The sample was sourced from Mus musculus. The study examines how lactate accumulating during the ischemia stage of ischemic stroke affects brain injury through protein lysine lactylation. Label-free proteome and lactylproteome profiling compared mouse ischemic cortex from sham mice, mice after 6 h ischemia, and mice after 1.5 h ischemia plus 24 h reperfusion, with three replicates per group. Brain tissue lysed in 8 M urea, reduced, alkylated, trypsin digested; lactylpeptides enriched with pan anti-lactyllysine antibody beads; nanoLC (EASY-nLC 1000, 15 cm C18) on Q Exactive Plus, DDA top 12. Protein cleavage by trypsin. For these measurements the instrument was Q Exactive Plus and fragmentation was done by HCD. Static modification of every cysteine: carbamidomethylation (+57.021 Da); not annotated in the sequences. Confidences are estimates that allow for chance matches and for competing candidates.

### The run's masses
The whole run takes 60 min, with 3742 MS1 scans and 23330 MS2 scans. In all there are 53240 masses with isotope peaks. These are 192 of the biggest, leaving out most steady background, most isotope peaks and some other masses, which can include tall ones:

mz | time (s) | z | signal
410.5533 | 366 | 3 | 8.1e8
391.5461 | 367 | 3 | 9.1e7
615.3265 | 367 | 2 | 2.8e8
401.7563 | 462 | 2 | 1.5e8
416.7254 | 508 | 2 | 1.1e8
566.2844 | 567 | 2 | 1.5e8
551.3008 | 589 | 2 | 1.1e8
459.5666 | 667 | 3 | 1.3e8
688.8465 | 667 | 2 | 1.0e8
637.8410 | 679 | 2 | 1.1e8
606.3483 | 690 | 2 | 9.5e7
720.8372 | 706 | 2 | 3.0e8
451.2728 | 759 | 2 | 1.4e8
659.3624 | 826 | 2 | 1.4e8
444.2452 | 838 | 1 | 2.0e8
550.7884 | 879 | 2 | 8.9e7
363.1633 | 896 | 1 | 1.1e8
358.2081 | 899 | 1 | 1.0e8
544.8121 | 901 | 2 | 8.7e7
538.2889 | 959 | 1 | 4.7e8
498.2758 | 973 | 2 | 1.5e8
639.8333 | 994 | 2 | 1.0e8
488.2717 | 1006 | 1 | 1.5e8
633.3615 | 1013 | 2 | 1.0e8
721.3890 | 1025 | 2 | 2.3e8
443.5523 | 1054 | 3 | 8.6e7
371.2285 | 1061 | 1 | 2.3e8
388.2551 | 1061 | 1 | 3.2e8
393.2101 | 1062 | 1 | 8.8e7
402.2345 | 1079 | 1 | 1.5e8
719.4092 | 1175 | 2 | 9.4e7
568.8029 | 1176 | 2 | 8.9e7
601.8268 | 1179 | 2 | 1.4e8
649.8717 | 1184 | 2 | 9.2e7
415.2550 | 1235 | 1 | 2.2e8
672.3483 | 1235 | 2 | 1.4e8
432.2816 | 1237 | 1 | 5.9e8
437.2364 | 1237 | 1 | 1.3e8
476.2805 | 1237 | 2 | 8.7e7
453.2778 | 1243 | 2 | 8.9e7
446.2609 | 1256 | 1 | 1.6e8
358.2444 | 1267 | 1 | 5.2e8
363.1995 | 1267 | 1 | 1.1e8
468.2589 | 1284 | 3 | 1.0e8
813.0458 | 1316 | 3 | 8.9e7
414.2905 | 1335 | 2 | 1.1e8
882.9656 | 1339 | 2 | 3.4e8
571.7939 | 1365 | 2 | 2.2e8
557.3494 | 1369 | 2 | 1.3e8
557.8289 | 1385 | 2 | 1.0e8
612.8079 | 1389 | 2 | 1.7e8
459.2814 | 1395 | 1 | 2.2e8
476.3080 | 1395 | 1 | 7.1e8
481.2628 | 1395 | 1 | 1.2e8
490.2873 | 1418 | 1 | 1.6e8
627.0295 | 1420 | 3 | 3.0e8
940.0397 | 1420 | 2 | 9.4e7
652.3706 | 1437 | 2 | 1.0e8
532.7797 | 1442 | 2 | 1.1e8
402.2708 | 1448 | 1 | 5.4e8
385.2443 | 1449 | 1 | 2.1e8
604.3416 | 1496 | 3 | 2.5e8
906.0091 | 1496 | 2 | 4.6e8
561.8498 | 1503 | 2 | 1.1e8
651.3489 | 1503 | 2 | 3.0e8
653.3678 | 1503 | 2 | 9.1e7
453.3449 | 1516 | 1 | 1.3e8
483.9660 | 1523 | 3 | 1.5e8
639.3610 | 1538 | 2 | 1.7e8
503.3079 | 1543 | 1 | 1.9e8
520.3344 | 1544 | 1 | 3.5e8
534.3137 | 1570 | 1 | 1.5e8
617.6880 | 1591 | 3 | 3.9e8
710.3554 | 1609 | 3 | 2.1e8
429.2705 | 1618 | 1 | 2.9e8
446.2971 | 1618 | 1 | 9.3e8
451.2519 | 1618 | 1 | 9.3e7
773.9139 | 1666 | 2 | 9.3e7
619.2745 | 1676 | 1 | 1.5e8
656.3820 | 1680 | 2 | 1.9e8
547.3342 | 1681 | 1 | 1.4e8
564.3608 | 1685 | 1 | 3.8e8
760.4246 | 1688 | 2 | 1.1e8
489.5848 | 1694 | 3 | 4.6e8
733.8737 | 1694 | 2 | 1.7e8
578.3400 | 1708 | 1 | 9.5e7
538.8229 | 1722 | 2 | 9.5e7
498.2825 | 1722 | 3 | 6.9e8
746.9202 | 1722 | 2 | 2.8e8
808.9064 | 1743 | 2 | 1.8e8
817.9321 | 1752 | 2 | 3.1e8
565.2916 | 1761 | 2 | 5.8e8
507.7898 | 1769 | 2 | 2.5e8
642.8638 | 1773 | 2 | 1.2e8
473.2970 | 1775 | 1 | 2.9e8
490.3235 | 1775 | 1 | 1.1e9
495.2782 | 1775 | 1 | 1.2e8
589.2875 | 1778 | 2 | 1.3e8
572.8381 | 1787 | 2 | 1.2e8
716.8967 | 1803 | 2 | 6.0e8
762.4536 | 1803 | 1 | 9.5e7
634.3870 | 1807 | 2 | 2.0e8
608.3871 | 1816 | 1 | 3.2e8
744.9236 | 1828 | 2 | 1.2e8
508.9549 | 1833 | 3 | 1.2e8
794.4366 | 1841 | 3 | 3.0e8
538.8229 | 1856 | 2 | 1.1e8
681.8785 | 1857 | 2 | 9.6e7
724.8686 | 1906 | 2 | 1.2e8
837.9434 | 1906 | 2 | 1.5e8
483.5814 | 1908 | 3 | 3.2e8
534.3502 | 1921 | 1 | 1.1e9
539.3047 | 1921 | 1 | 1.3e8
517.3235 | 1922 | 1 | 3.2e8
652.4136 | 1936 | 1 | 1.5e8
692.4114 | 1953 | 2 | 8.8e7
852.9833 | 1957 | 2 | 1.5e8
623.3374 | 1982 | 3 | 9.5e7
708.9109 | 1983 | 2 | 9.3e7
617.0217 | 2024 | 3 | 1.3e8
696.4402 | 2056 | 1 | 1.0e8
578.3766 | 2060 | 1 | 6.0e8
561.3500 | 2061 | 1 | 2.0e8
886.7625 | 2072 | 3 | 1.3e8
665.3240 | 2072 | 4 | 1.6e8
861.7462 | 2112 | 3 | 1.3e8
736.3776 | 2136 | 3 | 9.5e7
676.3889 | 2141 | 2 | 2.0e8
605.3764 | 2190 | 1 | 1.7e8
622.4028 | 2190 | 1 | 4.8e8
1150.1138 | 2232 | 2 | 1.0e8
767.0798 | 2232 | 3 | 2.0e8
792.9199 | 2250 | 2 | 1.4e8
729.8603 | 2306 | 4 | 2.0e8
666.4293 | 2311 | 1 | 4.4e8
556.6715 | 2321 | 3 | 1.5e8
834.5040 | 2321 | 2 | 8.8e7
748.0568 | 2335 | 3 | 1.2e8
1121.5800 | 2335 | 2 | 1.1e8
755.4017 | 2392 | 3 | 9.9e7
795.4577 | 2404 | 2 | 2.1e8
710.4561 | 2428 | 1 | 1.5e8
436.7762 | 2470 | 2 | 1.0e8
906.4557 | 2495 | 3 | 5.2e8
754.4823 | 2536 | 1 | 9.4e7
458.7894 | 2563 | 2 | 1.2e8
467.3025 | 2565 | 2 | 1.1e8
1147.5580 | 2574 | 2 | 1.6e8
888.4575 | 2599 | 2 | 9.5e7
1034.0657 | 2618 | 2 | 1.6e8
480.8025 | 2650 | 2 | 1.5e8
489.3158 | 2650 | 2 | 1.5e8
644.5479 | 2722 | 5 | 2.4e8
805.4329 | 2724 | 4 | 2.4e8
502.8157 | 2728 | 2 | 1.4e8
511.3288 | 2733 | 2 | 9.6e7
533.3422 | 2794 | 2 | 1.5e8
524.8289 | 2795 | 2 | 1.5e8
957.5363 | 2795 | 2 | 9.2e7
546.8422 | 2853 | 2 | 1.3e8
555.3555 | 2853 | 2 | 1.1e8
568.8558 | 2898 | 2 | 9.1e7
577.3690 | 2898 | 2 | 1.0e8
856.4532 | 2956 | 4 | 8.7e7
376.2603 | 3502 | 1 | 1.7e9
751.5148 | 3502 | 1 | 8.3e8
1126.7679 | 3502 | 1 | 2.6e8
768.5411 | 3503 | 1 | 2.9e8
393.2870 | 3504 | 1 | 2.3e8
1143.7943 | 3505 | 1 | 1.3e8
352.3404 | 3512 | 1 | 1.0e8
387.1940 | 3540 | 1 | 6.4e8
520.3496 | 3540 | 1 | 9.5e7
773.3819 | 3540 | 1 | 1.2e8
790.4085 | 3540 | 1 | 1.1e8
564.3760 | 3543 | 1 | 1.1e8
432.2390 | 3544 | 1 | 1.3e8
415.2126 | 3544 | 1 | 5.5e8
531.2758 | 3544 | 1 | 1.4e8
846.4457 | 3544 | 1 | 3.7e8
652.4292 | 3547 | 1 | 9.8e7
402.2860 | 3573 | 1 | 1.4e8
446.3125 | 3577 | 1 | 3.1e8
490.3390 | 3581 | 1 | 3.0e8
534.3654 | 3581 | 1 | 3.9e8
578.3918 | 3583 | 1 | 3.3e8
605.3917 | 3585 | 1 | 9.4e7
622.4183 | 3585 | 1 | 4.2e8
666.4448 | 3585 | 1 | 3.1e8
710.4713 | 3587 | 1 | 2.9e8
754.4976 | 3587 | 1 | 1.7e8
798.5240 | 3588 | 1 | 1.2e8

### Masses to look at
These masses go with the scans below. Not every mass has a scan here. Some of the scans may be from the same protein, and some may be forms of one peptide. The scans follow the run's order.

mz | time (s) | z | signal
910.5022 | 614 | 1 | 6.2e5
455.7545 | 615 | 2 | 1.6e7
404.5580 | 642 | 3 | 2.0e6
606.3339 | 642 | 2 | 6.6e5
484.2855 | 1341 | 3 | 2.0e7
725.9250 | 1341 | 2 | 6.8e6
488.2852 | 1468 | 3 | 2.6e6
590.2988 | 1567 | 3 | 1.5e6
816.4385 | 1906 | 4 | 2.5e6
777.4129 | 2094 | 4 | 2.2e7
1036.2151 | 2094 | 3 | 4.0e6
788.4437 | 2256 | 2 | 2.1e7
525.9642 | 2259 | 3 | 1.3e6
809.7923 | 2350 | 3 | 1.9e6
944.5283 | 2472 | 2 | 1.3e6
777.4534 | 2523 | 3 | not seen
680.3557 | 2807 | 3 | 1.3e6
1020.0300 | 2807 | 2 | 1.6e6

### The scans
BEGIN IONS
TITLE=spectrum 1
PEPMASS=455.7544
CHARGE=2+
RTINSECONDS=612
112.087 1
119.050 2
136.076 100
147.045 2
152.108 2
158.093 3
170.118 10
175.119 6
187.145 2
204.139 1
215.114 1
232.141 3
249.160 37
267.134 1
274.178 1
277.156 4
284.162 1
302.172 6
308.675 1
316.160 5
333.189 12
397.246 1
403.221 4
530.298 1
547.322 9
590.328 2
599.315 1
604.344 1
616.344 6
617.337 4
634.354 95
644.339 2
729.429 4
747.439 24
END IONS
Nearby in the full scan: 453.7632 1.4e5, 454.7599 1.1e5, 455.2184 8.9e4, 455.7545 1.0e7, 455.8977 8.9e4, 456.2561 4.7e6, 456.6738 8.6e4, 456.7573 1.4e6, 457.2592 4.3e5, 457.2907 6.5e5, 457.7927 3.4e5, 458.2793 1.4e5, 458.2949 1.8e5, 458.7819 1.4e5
Candidate: YLSK(hib)TGR [probable]
Peak assignments:
112.087	immonium R-17
136.076	immonium Y
158.093	y1-17
175.119	y1
215.114	y2-17
232.141	y2
249.160	a2
274.178	int(SK(hib)-28)
277.156	b2
284.162	int(SK(hib)-18)
302.172	int(SK(hib))
308.675	y5-18^2
316.160	y3-17
333.189	y3
403.221	int(SK(hib)T)
530.298	y4-17
547.322	y4
616.344	y5-18
634.354	y5
729.429	y6-18
747.439	y6

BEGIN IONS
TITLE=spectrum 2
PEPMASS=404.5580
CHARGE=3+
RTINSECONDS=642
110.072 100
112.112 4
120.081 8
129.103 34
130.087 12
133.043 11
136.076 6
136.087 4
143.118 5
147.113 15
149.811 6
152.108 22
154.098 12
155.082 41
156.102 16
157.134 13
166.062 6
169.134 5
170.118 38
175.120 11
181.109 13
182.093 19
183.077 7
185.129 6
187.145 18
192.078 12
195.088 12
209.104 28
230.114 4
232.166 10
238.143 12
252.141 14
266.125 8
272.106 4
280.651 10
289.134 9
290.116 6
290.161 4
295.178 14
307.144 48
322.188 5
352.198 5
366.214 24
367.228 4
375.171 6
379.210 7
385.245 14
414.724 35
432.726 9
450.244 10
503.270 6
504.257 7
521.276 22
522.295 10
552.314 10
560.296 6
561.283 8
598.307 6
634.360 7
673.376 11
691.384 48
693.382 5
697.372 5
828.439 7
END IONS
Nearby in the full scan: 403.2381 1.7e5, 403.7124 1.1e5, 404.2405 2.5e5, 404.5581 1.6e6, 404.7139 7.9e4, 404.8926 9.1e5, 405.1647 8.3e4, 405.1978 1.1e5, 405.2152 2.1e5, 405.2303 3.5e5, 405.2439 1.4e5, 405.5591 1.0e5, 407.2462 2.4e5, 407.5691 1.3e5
Candidate: QALAHGLK(hib)CK [probable]
Peak assignments:
110.072	immonium H
129.103	y1-18
130.087	y1-17
133.043	immonium C(cam)
147.113	y1
157.134	int(AL-28)
181.109	int(AH-28)
182.093	b2-18
183.077	b2-17
185.129	int(AL)
195.088	int(HG)
209.104	int(AH)
252.141	b5-18^2
266.125	int(AHG)
280.651	b6-18^2
289.134	y2-18
290.116	y2-17
295.178	b3-18
307.144	y2
322.188	int(LAH)
366.214	b4-18
375.171	int(K(hib)C)
379.210	int(LAHG)
385.245	int(GLK(hib))
414.724	y6^2
450.244	y7^2
503.270	b5-18
504.257	b5-17
560.296	b6-18
561.283	b6-17
634.360	y4
673.376	b7-18
691.384	b7
828.439	y6

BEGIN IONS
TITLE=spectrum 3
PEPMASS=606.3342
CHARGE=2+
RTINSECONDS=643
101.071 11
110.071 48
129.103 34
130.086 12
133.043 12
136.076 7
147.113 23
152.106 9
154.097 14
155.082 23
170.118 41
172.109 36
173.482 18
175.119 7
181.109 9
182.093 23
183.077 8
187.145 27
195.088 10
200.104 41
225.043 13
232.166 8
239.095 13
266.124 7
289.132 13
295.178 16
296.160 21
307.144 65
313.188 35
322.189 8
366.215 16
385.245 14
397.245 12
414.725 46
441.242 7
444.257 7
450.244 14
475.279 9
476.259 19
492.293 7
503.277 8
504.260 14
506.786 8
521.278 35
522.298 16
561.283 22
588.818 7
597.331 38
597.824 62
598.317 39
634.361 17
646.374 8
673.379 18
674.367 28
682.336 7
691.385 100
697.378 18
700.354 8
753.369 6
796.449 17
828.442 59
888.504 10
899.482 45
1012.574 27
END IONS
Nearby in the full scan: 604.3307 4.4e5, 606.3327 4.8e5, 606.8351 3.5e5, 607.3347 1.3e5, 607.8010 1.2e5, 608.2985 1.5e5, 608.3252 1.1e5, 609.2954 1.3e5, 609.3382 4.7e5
The same neutral mass as scan 2, at another charge and at about the same time. The peaks in common include scan 2's b7, y1, y2, y4, y6, y6^2 and y7^2.
Candidate: QALAHGLK(hib)CK [probable]
Peak assignments:
101.071	a1
110.071	immonium H
129.103	y1-18
130.086	y1-17
133.043	immonium C(cam)
147.113	y1
172.109	a2
182.093	b2-18
183.077	b2-17
195.088	int(HG)
200.104	b2
266.124	int(AHG)
289.132	y2-18
295.178	b3-18
296.160	b3-17
307.144	y2
313.188	b3
322.189	int(LAH)
366.215	b4-18
385.245	int(GLK(hib))
414.725	y6^2
444.257	b8-18^2
450.244	y7^2
503.277	b5-18
504.260	b5-17
506.786	y8^2
521.278	b5
561.283	b6-17
597.331	prec-18^2
597.824	prec-17^2
634.361	y4
673.379	b7-18
674.367	b7-17
691.385	b7
828.442	y6
888.504	b8-17
899.482	y7
1012.574	y8

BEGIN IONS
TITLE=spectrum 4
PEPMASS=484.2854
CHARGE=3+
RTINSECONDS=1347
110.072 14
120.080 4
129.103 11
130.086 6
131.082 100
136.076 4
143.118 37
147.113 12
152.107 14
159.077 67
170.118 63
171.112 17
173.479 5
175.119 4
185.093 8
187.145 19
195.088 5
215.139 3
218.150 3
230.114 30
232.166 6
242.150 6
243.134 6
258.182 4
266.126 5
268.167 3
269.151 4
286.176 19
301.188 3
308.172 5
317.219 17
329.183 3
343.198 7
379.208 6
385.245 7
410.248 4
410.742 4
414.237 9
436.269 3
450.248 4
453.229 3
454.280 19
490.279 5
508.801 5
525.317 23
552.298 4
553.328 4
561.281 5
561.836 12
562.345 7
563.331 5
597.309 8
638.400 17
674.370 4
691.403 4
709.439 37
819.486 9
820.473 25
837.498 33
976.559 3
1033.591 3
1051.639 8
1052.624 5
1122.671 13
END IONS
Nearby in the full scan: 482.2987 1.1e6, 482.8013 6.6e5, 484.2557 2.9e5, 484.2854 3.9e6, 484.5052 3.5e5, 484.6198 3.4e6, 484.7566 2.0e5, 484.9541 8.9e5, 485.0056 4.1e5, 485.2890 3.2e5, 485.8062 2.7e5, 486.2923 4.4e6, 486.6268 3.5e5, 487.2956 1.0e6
Candidate: SAAVAK(hib)QALAHGLK [probable]
Peak assignments:
110.072	immonium H
129.103	y1-18
130.086	y1-17
131.082	a2
143.118	int(AV-28)
147.113	y1
159.077	b2
171.112	int(AV)
195.088	int(HG)
230.114	b3
242.150	int(AAV)
258.182	int(AK(hib)-28)
266.126	int(AHG)
286.176	int(AK(hib))
301.188	a4
308.172	int(HGL)
317.219	y3
329.183	b4
343.198	int(K(hib)Q)
379.208	int(LAHG)
385.245	int(VAK(hib))
410.742	y8-17^2
414.237	int(AK(hib)Q)
436.269	y4-18
454.280	y4
490.279	b10-18^2
525.317	y5
553.328	y10-17^2
561.836	y10^2
638.400	y6
709.439	y7
820.473	y8-17
837.498	y8
1051.639	y9
1122.671	y10

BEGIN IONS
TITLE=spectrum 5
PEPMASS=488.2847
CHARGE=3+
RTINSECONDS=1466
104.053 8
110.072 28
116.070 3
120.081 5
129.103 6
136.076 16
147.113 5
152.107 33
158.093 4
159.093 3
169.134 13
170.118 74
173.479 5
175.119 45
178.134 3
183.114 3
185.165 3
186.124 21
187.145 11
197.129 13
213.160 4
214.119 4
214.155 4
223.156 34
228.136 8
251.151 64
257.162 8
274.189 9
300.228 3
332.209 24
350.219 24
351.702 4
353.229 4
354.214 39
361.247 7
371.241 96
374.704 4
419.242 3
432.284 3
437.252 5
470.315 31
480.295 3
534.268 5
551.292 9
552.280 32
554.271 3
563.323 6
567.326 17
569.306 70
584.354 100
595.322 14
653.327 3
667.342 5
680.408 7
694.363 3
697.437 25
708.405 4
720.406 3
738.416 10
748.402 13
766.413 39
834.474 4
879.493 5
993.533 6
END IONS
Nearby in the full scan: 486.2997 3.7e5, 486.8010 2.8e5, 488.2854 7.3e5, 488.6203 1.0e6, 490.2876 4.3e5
Candidate: HLVSDK(hib)LNVPVR [probable]
Peak assignments:
110.072	immonium H
158.093	y1-17
169.134	int(VP-28)
175.119	y1
185.165	int(LV-28)
186.124	y3^2
197.129	int(VP)
213.160	int(LV)
214.119	int(NV)
223.156	a2
228.136	int(LN)
251.151	b2
257.162	y2-17
274.189	y2
332.209	b3-18
350.219	b3
353.229	y3-18
354.214	y3-17
371.241	y3
374.704	b6-18^2
419.242	b4-18
437.252	b4
470.315	y4
534.268	b5-18
552.280	b5
567.326	y5-17
584.354	y5
680.408	y6-17
697.437	y6
738.416	a6
748.402	b6-18
766.413	b6
879.493	b7
993.533	b8

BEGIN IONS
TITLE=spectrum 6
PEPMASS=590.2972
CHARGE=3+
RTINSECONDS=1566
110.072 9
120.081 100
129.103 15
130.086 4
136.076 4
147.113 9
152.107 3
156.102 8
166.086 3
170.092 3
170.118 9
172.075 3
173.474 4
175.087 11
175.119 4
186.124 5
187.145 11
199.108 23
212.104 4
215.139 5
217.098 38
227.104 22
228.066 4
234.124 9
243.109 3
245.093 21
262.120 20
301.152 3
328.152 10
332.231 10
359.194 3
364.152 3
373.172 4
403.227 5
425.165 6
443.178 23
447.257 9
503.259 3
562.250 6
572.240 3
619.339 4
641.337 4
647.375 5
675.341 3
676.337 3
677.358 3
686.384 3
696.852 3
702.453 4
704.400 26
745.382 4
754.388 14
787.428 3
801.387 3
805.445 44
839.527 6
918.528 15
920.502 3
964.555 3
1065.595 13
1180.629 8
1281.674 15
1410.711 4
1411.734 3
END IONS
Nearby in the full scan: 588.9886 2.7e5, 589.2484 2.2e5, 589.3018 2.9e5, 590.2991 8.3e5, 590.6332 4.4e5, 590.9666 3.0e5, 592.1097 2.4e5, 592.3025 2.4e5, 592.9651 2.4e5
Candidate: FNPETDFLTGK(lac)DGKK [probable]
Peak assignments:
120.081	immonium F
129.103	y1-18
130.086	y1-17
147.113	y1
186.124	int(GK)
187.145	int(LT-28)
199.108	int(PE-28)
212.104	int(NP)
215.139	int(LT)
227.104	int(PE)
234.124	a2
245.093	b2-17
262.120	b2
301.152	int(DGK)
328.152	int(PET)
332.231	y3
359.194	int(TGK(lac))
364.152	int(TDF)
373.172	int(GK(lac)D)
403.227	y7^2
443.178	int(PETD)
447.257	y4
503.259	y13^3
572.240	b5-17
641.337	y11^2
647.375	y5
686.384	y6-18
696.852	y12-18^2
704.400	y6
745.382	y13-18^2
754.388	y13^2
787.428	y7-18
805.445	y7
918.528	y8
1065.595	y9
1180.629	y10
1281.674	y11
1410.711	y12

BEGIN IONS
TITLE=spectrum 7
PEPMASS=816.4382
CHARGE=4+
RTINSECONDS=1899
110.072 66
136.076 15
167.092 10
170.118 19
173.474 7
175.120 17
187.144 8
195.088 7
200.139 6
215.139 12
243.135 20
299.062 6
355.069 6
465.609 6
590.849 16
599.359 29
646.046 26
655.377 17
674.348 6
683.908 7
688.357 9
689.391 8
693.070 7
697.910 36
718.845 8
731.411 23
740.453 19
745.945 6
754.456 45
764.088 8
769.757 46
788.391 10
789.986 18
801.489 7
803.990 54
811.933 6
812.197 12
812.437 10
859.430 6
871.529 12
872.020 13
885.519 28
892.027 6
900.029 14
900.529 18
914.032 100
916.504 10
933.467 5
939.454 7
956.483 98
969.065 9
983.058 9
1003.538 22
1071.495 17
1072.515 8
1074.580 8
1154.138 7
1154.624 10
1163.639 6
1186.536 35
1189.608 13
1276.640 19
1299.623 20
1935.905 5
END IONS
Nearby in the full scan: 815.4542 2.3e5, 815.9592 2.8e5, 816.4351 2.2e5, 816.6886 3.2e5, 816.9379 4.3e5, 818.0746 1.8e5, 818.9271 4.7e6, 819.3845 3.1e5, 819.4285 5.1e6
Candidate: RLNRPLTLSEK(hib)IVYGHLDDPANQEIER [probable]
Peak assignments:
110.072	immonium H
136.076	immonium Y
167.092	int(GH-28)
175.120	y1
187.144	int(LT-28)
195.088	int(GH)
215.139	int(LT)
243.135	int(EI)
465.609	b11^3
590.849	b10^2
655.377	b16^3
674.348	y5
689.391	b11-17^2
693.070	b17^3
697.910	b11^2
718.845	y12^2
731.411	b18^3
745.945	b12-17^2
754.456	b12^2
769.757	b19^3
788.391	y6
803.990	b13^2
811.933	prec-18^4
859.430	y7
885.519	b14^2
914.032	b15^2
939.454	y8-17
956.483	y8
1154.138	b19^2
1186.536	y10
1299.623	y11

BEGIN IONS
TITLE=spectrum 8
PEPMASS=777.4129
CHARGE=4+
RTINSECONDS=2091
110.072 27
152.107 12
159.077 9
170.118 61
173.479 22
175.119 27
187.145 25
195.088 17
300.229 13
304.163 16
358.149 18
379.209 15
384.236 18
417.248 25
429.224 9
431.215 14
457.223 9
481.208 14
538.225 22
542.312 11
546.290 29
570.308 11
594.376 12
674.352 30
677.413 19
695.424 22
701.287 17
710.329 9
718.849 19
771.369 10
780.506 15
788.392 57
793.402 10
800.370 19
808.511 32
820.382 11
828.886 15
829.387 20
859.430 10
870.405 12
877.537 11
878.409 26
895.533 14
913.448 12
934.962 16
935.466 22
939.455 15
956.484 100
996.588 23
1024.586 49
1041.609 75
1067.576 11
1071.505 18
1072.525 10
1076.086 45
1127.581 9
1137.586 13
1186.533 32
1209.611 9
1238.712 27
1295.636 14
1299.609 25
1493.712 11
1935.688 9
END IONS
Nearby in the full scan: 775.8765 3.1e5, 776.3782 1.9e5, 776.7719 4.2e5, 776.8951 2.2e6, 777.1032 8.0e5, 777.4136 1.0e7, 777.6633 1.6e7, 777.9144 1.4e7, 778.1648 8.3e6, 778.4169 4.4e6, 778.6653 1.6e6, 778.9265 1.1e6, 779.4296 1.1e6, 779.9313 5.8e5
Relative to scan 7, this peptide measures about 156.10 Da lighter. Shared peaks include scan 7's y1, y5, y6, y7, y8, y10, y11 and y12^2. Shifted by that mass, divided by the ion's charge: scan 7's b19^2 to 1076.086 (b18^2 here).
Candidate: LNRPLTLSEK(hib)IVYGHLDDPANQEIER [probable]
Peak assignments:
110.072	immonium H
175.119	y1
195.088	int(GH)
304.163	y2
384.236	b3
417.248	y3
431.215	int(SEK(hib))
457.223	int(VYGH)
481.208	int(HLDD)
546.290	y4
594.376	b5
674.352	y5
677.413	b6-18
695.424	b6
710.329	y12-17^2
718.849	y12^2
771.369	y6-17
780.506	a7
788.392	y6
808.511	b7
820.382	y14-17^2
828.886	y14^2
829.387	y14^2+i
859.430	y7
877.537	b8-18
878.409	y15^2
895.533	b8
934.962	y16^2
935.466	y16^2+i
939.455	y8-17
956.484	y8
996.588	a9
1024.586	b9
1067.576	b18-17^2
1071.505	y9
1076.086	b18^2
1186.533	y10
1238.712	b10
1299.609	y11
1493.712	y13

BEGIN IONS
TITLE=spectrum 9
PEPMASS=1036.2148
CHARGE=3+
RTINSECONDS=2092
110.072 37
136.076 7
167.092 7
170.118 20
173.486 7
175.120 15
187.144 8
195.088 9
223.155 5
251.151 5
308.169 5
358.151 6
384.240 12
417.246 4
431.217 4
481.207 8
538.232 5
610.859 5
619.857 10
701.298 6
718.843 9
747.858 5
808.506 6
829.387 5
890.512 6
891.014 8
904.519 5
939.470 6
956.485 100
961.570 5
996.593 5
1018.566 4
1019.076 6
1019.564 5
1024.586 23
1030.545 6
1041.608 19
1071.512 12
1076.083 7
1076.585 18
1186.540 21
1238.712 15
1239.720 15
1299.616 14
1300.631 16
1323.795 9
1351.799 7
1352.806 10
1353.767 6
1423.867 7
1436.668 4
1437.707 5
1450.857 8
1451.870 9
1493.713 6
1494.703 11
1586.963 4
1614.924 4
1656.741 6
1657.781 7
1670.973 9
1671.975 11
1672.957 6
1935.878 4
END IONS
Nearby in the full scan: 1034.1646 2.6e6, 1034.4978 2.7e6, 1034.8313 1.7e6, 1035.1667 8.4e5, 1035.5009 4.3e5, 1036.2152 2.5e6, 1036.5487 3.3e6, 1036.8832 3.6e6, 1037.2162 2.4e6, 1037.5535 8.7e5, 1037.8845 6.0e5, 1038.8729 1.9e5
Same neutral mass as scan 8, in a different charge state and at about the same time. The peaks in common include scan 8's y1, y3, y8, y9, y10, y11, y12^2 and y13.
Candidate: LNRPLTLSEK(hib)IVYGHLDDPANQEIER [probable]
Peak assignments:
110.072	immonium H
136.076	immonium Y
167.092	int(GH-28)
175.120	y1
195.088	int(GH)
223.155	int(HL-28)
251.151	int(HL)
358.151	int(YGH)
384.240	b3
417.246	y3
431.217	int(SEK(hib))
481.207	int(HLDD)
610.859	b10-18^2
619.857	b10^2
718.843	y12^2
808.506	b7
904.519	b15^2
939.470	y8-17
956.485	y8
996.593	a9
1018.566	b17^2
1019.076	b17^2+i
1024.586	b9
1030.545	prec-17^3
1071.512	y9
1076.083	b18^2
1076.585	b18^2+i
1186.540	y10
1238.712	b10
1239.720	b10+i
1299.616	y11
1300.631	y11+i
1323.795	a11
1351.799	b11
1352.806	b11+i
1436.668	y12
1450.857	b12
1451.870	b12+i
1493.713	y13
1656.741	y14
1670.973	b14
1671.975	b14+i

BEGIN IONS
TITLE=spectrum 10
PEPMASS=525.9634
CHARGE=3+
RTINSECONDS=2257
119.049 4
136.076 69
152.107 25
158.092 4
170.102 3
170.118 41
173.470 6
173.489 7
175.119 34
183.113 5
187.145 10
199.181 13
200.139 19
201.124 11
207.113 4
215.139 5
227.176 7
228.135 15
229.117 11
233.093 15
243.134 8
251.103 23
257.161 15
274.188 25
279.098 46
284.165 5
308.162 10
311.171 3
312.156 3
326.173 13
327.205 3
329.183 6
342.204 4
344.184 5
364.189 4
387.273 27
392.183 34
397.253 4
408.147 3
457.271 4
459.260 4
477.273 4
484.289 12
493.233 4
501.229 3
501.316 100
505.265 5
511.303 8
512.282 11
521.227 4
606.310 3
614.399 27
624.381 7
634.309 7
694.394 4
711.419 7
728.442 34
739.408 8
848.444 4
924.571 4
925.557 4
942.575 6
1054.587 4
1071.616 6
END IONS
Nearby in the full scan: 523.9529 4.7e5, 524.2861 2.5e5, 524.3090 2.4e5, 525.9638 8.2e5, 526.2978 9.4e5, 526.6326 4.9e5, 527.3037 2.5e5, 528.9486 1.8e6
Candidate: YDLLEK(hib)NINIVR [probable]
Peak assignments:
136.076	immonium Y
158.092	y1-17
175.119	y1
199.181	int(LL-28)
200.139	int(NI-28)
201.124	int(DL-28)
215.139	int(LE-28)
227.176	int(LL)
228.135	int(NI)
229.117	int(DL)
243.134	int(LE)
251.103	a2
257.161	y2-17
274.188	y2
279.098	b2
326.173	int(EK(hib)-18)
327.205	int(NIV)
329.183	int(K(hib)N)
342.204	int(DLL)
344.184	int(EK(hib))
364.189	a3
387.273	y3
392.183	b3
477.273	a4
484.289	y4-17
501.316	y4
505.265	b4
614.399	y5
634.309	b5
711.419	y6-17
728.442	y6
848.444	b6
925.557	y7-17
942.575	y7
1054.587	y8-17
1071.616	y8

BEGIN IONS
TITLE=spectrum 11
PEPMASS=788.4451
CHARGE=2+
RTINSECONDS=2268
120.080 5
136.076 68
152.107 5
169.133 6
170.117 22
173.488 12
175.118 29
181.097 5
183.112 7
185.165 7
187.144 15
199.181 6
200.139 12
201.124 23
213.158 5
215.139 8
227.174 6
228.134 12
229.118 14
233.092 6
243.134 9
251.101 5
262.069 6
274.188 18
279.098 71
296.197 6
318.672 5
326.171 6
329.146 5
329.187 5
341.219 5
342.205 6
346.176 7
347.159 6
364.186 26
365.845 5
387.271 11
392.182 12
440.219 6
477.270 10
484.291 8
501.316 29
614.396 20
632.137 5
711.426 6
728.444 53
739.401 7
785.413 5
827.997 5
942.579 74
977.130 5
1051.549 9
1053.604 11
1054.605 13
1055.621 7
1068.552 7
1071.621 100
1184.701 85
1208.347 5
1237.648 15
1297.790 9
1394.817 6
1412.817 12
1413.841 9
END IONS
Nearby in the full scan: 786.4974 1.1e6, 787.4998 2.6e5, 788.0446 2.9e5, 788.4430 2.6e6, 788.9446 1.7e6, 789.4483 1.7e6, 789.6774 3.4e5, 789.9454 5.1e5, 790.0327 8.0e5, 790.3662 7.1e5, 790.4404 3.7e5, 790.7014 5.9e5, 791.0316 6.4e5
The same neutral mass as scan 10, at another charge and at about the same time. The peaks in common include scan 10's y1, y2, y3, y4, y5, y6, y7 and y8.
Candidate: YDLLEK(hib)NINIVR [probable]
Peak assignments:
136.076	immonium Y
175.118	y1
199.181	int(LL-28)
200.139	int(NI-28)
201.124	int(DL-28)
215.139	int(LE-28)
227.174	int(LL)
228.134	int(NI)
229.118	int(DL)
243.134	int(LE)
251.101	a2
274.188	y2
279.098	b2
341.219	int(INI)
342.205	int(DLL)
364.186	a3
387.271	y3
392.182	b3
484.291	y4-17
501.316	y4
614.396	y5
728.444	y6
942.579	y7
1053.604	y8-18
1054.605	y8-17
1071.621	y8
1184.701	y9
1297.790	y10
1394.817	y11-18
1412.817	y11

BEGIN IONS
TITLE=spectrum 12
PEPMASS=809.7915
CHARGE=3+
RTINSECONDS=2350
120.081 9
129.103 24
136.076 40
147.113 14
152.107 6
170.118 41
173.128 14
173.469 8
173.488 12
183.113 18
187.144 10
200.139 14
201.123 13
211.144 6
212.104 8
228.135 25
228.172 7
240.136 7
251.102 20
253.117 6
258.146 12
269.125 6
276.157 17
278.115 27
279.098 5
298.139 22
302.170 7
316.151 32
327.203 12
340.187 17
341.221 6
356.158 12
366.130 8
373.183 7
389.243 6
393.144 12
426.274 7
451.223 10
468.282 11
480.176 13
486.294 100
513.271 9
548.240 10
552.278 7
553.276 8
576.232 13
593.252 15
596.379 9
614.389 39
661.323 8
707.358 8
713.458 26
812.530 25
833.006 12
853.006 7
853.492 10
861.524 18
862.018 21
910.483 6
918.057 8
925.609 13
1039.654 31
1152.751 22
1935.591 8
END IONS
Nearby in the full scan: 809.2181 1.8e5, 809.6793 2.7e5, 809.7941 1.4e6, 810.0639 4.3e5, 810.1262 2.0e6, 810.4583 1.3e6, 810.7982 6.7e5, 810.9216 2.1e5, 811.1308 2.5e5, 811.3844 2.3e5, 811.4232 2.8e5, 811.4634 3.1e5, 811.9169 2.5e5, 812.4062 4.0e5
Candidate: LSDYNIGPNSK(hib)LNLVVKPLEK [probable]
Peak assignments:
129.103	y1-18
136.076	immonium Y
147.113	y1
173.128	a2
183.113	b2-18
200.139	int(NI-28)
201.123	b2
211.144	int(PL)
212.104	int(PN)
228.135	int(NI)
228.172	int(VK)
251.102	int(DY-28)
258.146	y2-18
269.125	int(GPN)
276.157	y2
278.115	int(YN)
279.098	int(DY)
298.139	b3-18
302.170	int(SK(hib))
316.151	b3
327.203	int(NLV)
340.187	int(PLE)
341.221	int(LNL)
356.158	int(GPNS)
366.130	int(SDY)
389.243	y3
393.144	int(DYN)
426.274	int(NLVV)
468.282	y4-18
480.176	int(SDYN)
486.294	y4
513.271	int(PNSK(hib))
576.232	b5-17
593.252	b5
596.379	y5-18
614.389	y5
713.458	y6
812.530	y7
833.006	y14^2
853.006	y15-17^2
861.524	y15^2
862.018	y15^2+i
918.057	y16^2
925.609	y8
1039.654	y9
1152.751	y10

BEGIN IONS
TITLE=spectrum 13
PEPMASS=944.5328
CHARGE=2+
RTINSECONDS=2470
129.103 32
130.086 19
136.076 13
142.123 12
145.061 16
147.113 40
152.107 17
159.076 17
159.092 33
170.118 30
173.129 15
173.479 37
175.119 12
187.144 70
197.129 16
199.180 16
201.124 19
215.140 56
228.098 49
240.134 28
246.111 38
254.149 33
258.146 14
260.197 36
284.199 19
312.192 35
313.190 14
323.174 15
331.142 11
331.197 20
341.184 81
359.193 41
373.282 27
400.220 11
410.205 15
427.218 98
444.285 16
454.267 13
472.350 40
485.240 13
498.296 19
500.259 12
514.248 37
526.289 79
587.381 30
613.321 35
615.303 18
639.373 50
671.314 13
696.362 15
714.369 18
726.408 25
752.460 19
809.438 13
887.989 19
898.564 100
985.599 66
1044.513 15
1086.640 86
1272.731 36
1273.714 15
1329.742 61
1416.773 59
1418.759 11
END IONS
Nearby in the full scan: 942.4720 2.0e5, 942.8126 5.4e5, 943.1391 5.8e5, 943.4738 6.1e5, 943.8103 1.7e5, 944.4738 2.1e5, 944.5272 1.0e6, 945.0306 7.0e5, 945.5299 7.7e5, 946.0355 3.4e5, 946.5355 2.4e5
Candidate: LTGSLSGWTSPK(hib)DVILK [probable]
Peak assignments:
129.103	y1-18
130.086	y1-17
145.061	int(GS)
147.113	y1
159.076	int(TG)
159.092	immonium W
173.129	int(SL-28)
187.144	a2
197.129	b2-18
201.124	int(SL)
215.140	b2
228.098	int(TGS-18)
240.134	int(GSL-18)
246.111	int(TGS)
254.149	b3-18
258.146	int(GSL)
260.197	y2
284.199	int(PK(hib)-28)
312.192	int(PK(hib))
331.142	int(SGW)
331.197	a4
341.184	b4-18
359.193	b4
373.282	y3
427.218	int(PK(hib)D)
454.267	b5-18
472.350	y4
526.289	int(PK(hib)DV)
587.381	y5
639.373	int(PK(hib)DVI)
752.460	int(PK(hib)DVIL)
887.989	y16^2
898.564	y7
985.599	y8
1086.640	y9
1272.731	y10
1329.742	y11
1416.773	y12

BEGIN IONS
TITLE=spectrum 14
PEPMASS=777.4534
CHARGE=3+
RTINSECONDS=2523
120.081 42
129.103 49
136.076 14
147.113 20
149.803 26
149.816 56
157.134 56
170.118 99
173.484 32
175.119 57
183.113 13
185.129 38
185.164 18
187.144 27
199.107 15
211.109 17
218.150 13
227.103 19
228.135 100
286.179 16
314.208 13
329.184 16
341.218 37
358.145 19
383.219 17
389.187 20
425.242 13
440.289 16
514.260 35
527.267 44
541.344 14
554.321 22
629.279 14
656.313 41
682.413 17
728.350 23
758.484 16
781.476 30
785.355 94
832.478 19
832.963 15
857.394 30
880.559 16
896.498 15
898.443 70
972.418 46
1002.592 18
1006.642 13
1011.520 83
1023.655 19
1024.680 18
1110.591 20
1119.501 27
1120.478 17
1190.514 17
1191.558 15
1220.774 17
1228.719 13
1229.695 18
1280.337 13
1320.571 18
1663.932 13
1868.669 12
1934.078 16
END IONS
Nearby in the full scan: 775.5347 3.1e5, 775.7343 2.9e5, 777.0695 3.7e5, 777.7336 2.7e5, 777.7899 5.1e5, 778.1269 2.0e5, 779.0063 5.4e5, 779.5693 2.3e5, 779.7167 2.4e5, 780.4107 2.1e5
Candidate: LNLVVKPLEK(hib)VLLEEGSAHR [probable]
Peak assignments:
175.119	y1
211.109	b2-17
228.135	b2
341.218	b3
383.219	y3
440.289	b4
527.267	y5
554.321	int(PLEK(hib))
656.313	y6
785.355	y7
896.498	y15^2
898.443	y8
1006.642	b9
1011.520	y9
1110.591	y10
1220.774	b10
1663.932	y14

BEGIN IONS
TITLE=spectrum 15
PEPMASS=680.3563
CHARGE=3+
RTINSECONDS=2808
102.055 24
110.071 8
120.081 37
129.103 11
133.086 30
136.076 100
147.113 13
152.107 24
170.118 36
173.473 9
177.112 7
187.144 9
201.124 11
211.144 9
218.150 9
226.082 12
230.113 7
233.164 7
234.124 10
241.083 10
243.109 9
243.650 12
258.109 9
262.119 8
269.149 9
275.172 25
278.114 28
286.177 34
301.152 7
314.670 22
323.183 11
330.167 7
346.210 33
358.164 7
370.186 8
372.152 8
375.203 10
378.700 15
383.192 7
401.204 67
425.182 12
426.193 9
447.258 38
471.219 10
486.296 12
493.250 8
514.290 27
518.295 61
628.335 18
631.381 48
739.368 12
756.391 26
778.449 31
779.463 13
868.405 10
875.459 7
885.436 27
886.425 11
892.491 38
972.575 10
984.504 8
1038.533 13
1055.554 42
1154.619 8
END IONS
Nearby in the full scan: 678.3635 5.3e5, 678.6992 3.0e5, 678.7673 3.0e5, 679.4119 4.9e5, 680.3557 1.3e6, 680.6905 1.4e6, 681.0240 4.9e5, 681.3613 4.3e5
Candidate: AK(hib)DINQEVYNFLATAGAK [probable]
Peak assignments:
102.055	immonium E
120.081	immonium F
129.103	y1-18
136.076	immonium Y
147.113	y1
201.124	y2-17
218.150	y2
230.113	int(TAG)
234.124	int(NF-28)
243.109	int(NQ)
258.109	int(QE)
262.119	int(NF)
269.149	b2-17
275.172	y3
278.114	int(YN)
286.177	b2
301.152	int(ATAG)
314.670	b5^2
330.167	int(K(hib)D)
346.210	y4
370.186	b6-17^2
372.152	int(NQE)
375.203	int(NFL)
378.700	b6^2
383.192	b3-18
401.204	b3
425.182	int(YNF)
447.258	y5
471.219	int(DINQ)
486.296	a4
514.290	b4
518.295	y6
628.335	b5
631.381	y7
739.368	b6-17
756.391	b6
778.449	y8
868.405	b7-17
875.459	y9-17
885.436	b7
892.491	y9
984.504	b8
1038.533	y10-17
1055.554	y10
1154.619	y11

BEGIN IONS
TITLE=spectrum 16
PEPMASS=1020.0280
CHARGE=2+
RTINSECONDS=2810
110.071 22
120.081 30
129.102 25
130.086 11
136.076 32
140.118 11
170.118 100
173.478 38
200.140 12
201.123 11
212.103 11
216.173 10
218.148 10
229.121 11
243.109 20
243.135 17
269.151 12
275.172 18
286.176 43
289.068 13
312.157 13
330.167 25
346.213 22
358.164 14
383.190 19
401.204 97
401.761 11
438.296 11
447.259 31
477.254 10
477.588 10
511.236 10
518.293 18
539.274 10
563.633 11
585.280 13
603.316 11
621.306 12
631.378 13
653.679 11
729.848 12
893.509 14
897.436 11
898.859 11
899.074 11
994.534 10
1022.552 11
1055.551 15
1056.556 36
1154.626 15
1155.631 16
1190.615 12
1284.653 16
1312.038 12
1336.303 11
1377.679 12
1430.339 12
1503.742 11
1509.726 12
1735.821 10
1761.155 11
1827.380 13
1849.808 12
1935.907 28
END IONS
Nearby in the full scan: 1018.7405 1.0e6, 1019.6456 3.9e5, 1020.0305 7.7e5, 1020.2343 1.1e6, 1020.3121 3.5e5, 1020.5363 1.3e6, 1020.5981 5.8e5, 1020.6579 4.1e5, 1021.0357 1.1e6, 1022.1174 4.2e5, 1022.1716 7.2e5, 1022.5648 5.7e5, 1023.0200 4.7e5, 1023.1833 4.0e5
Same neutral mass as scan 15, in a different charge state and at about the same time. The peaks in common include that scan's y2, y3, y4, y5, y6, y7, y10 and y11.
Candidate: AK(hib)DINQEVYNFLATAGAK [probable]
Peak assignments:
120.081	immonium F
129.102	y1-18
130.086	y1-17
136.076	immonium Y
200.140	y2-18
201.123	y2-17
218.148	y2
269.151	b2-17
275.172	y3
286.176	b2
346.213	y4
383.190	b3-18
401.204	b3
447.259	y5
518.293	y6
631.378	y7
1055.551	y10
1154.626	y11
1155.631	y11+i
1503.742	b12-18

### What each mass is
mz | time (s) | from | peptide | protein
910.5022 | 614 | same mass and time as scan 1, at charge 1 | YLSK(hib)TGR | Aco2
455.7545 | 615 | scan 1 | YLSK(hib)TGR | Aco2
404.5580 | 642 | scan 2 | QALAHGLK(hib)CK | Aco2
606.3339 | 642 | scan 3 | QALAHGLK(hib)CK | Aco2
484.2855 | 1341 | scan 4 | SAAVAK(hib)QALAHGLK | Aco2
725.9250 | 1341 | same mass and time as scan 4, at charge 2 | SAAVAK(hib)QALAHGLK | Aco2
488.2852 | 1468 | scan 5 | HLVSDK(hib)LNVPVR | Ubl4a
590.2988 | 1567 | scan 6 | FNPETDFLTGK(lac)DGKK | Aco2
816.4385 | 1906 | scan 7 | RLNRPLTLSEK(hib)IVYGHLDDPANQEIER | Aco2
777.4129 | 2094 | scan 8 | LNRPLTLSEK(hib)IVYGHLDDPANQEIER | Aco2
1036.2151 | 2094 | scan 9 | LNRPLTLSEK(hib)IVYGHLDDPANQEIER | Aco2
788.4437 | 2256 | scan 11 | YDLLEK(hib)NINIVR | Aco2
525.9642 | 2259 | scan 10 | YDLLEK(hib)NINIVR | Aco2
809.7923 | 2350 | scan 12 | LSDYNIGPNSK(hib)LNLVVKPLEK | Ubl4a
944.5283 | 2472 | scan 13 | LTGSLSGWTSPK(hib)DVILK | Aco2
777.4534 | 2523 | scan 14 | LNLVVKPLEK(hib)VLLEEGSAHR | Ubl4a
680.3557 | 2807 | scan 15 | AK(hib)DINQEVYNFLATAGAK | Aco2
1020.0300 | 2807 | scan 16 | AK(hib)DINQEVYNFLATAGAK | Aco2

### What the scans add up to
- Scans 1, 2, 3, 4, 6, 7, 8, 9, 10, 11, 13, 15 and 16: 9 peptides of Aconitate hydratase, mitochondrial (Aco2, Q99KI0). These scans cover residues 45-56, 58-84, 143-160, 234-250, 306-312, 396-411 and 507-521 of its 780 residues.
- Scans 5, 12 and 14: 3 peptides of Ubiquitin-like protein 4A (Ubl4a, P21126). These scans cover residues 28-39 and 56-86 of its 157 residues.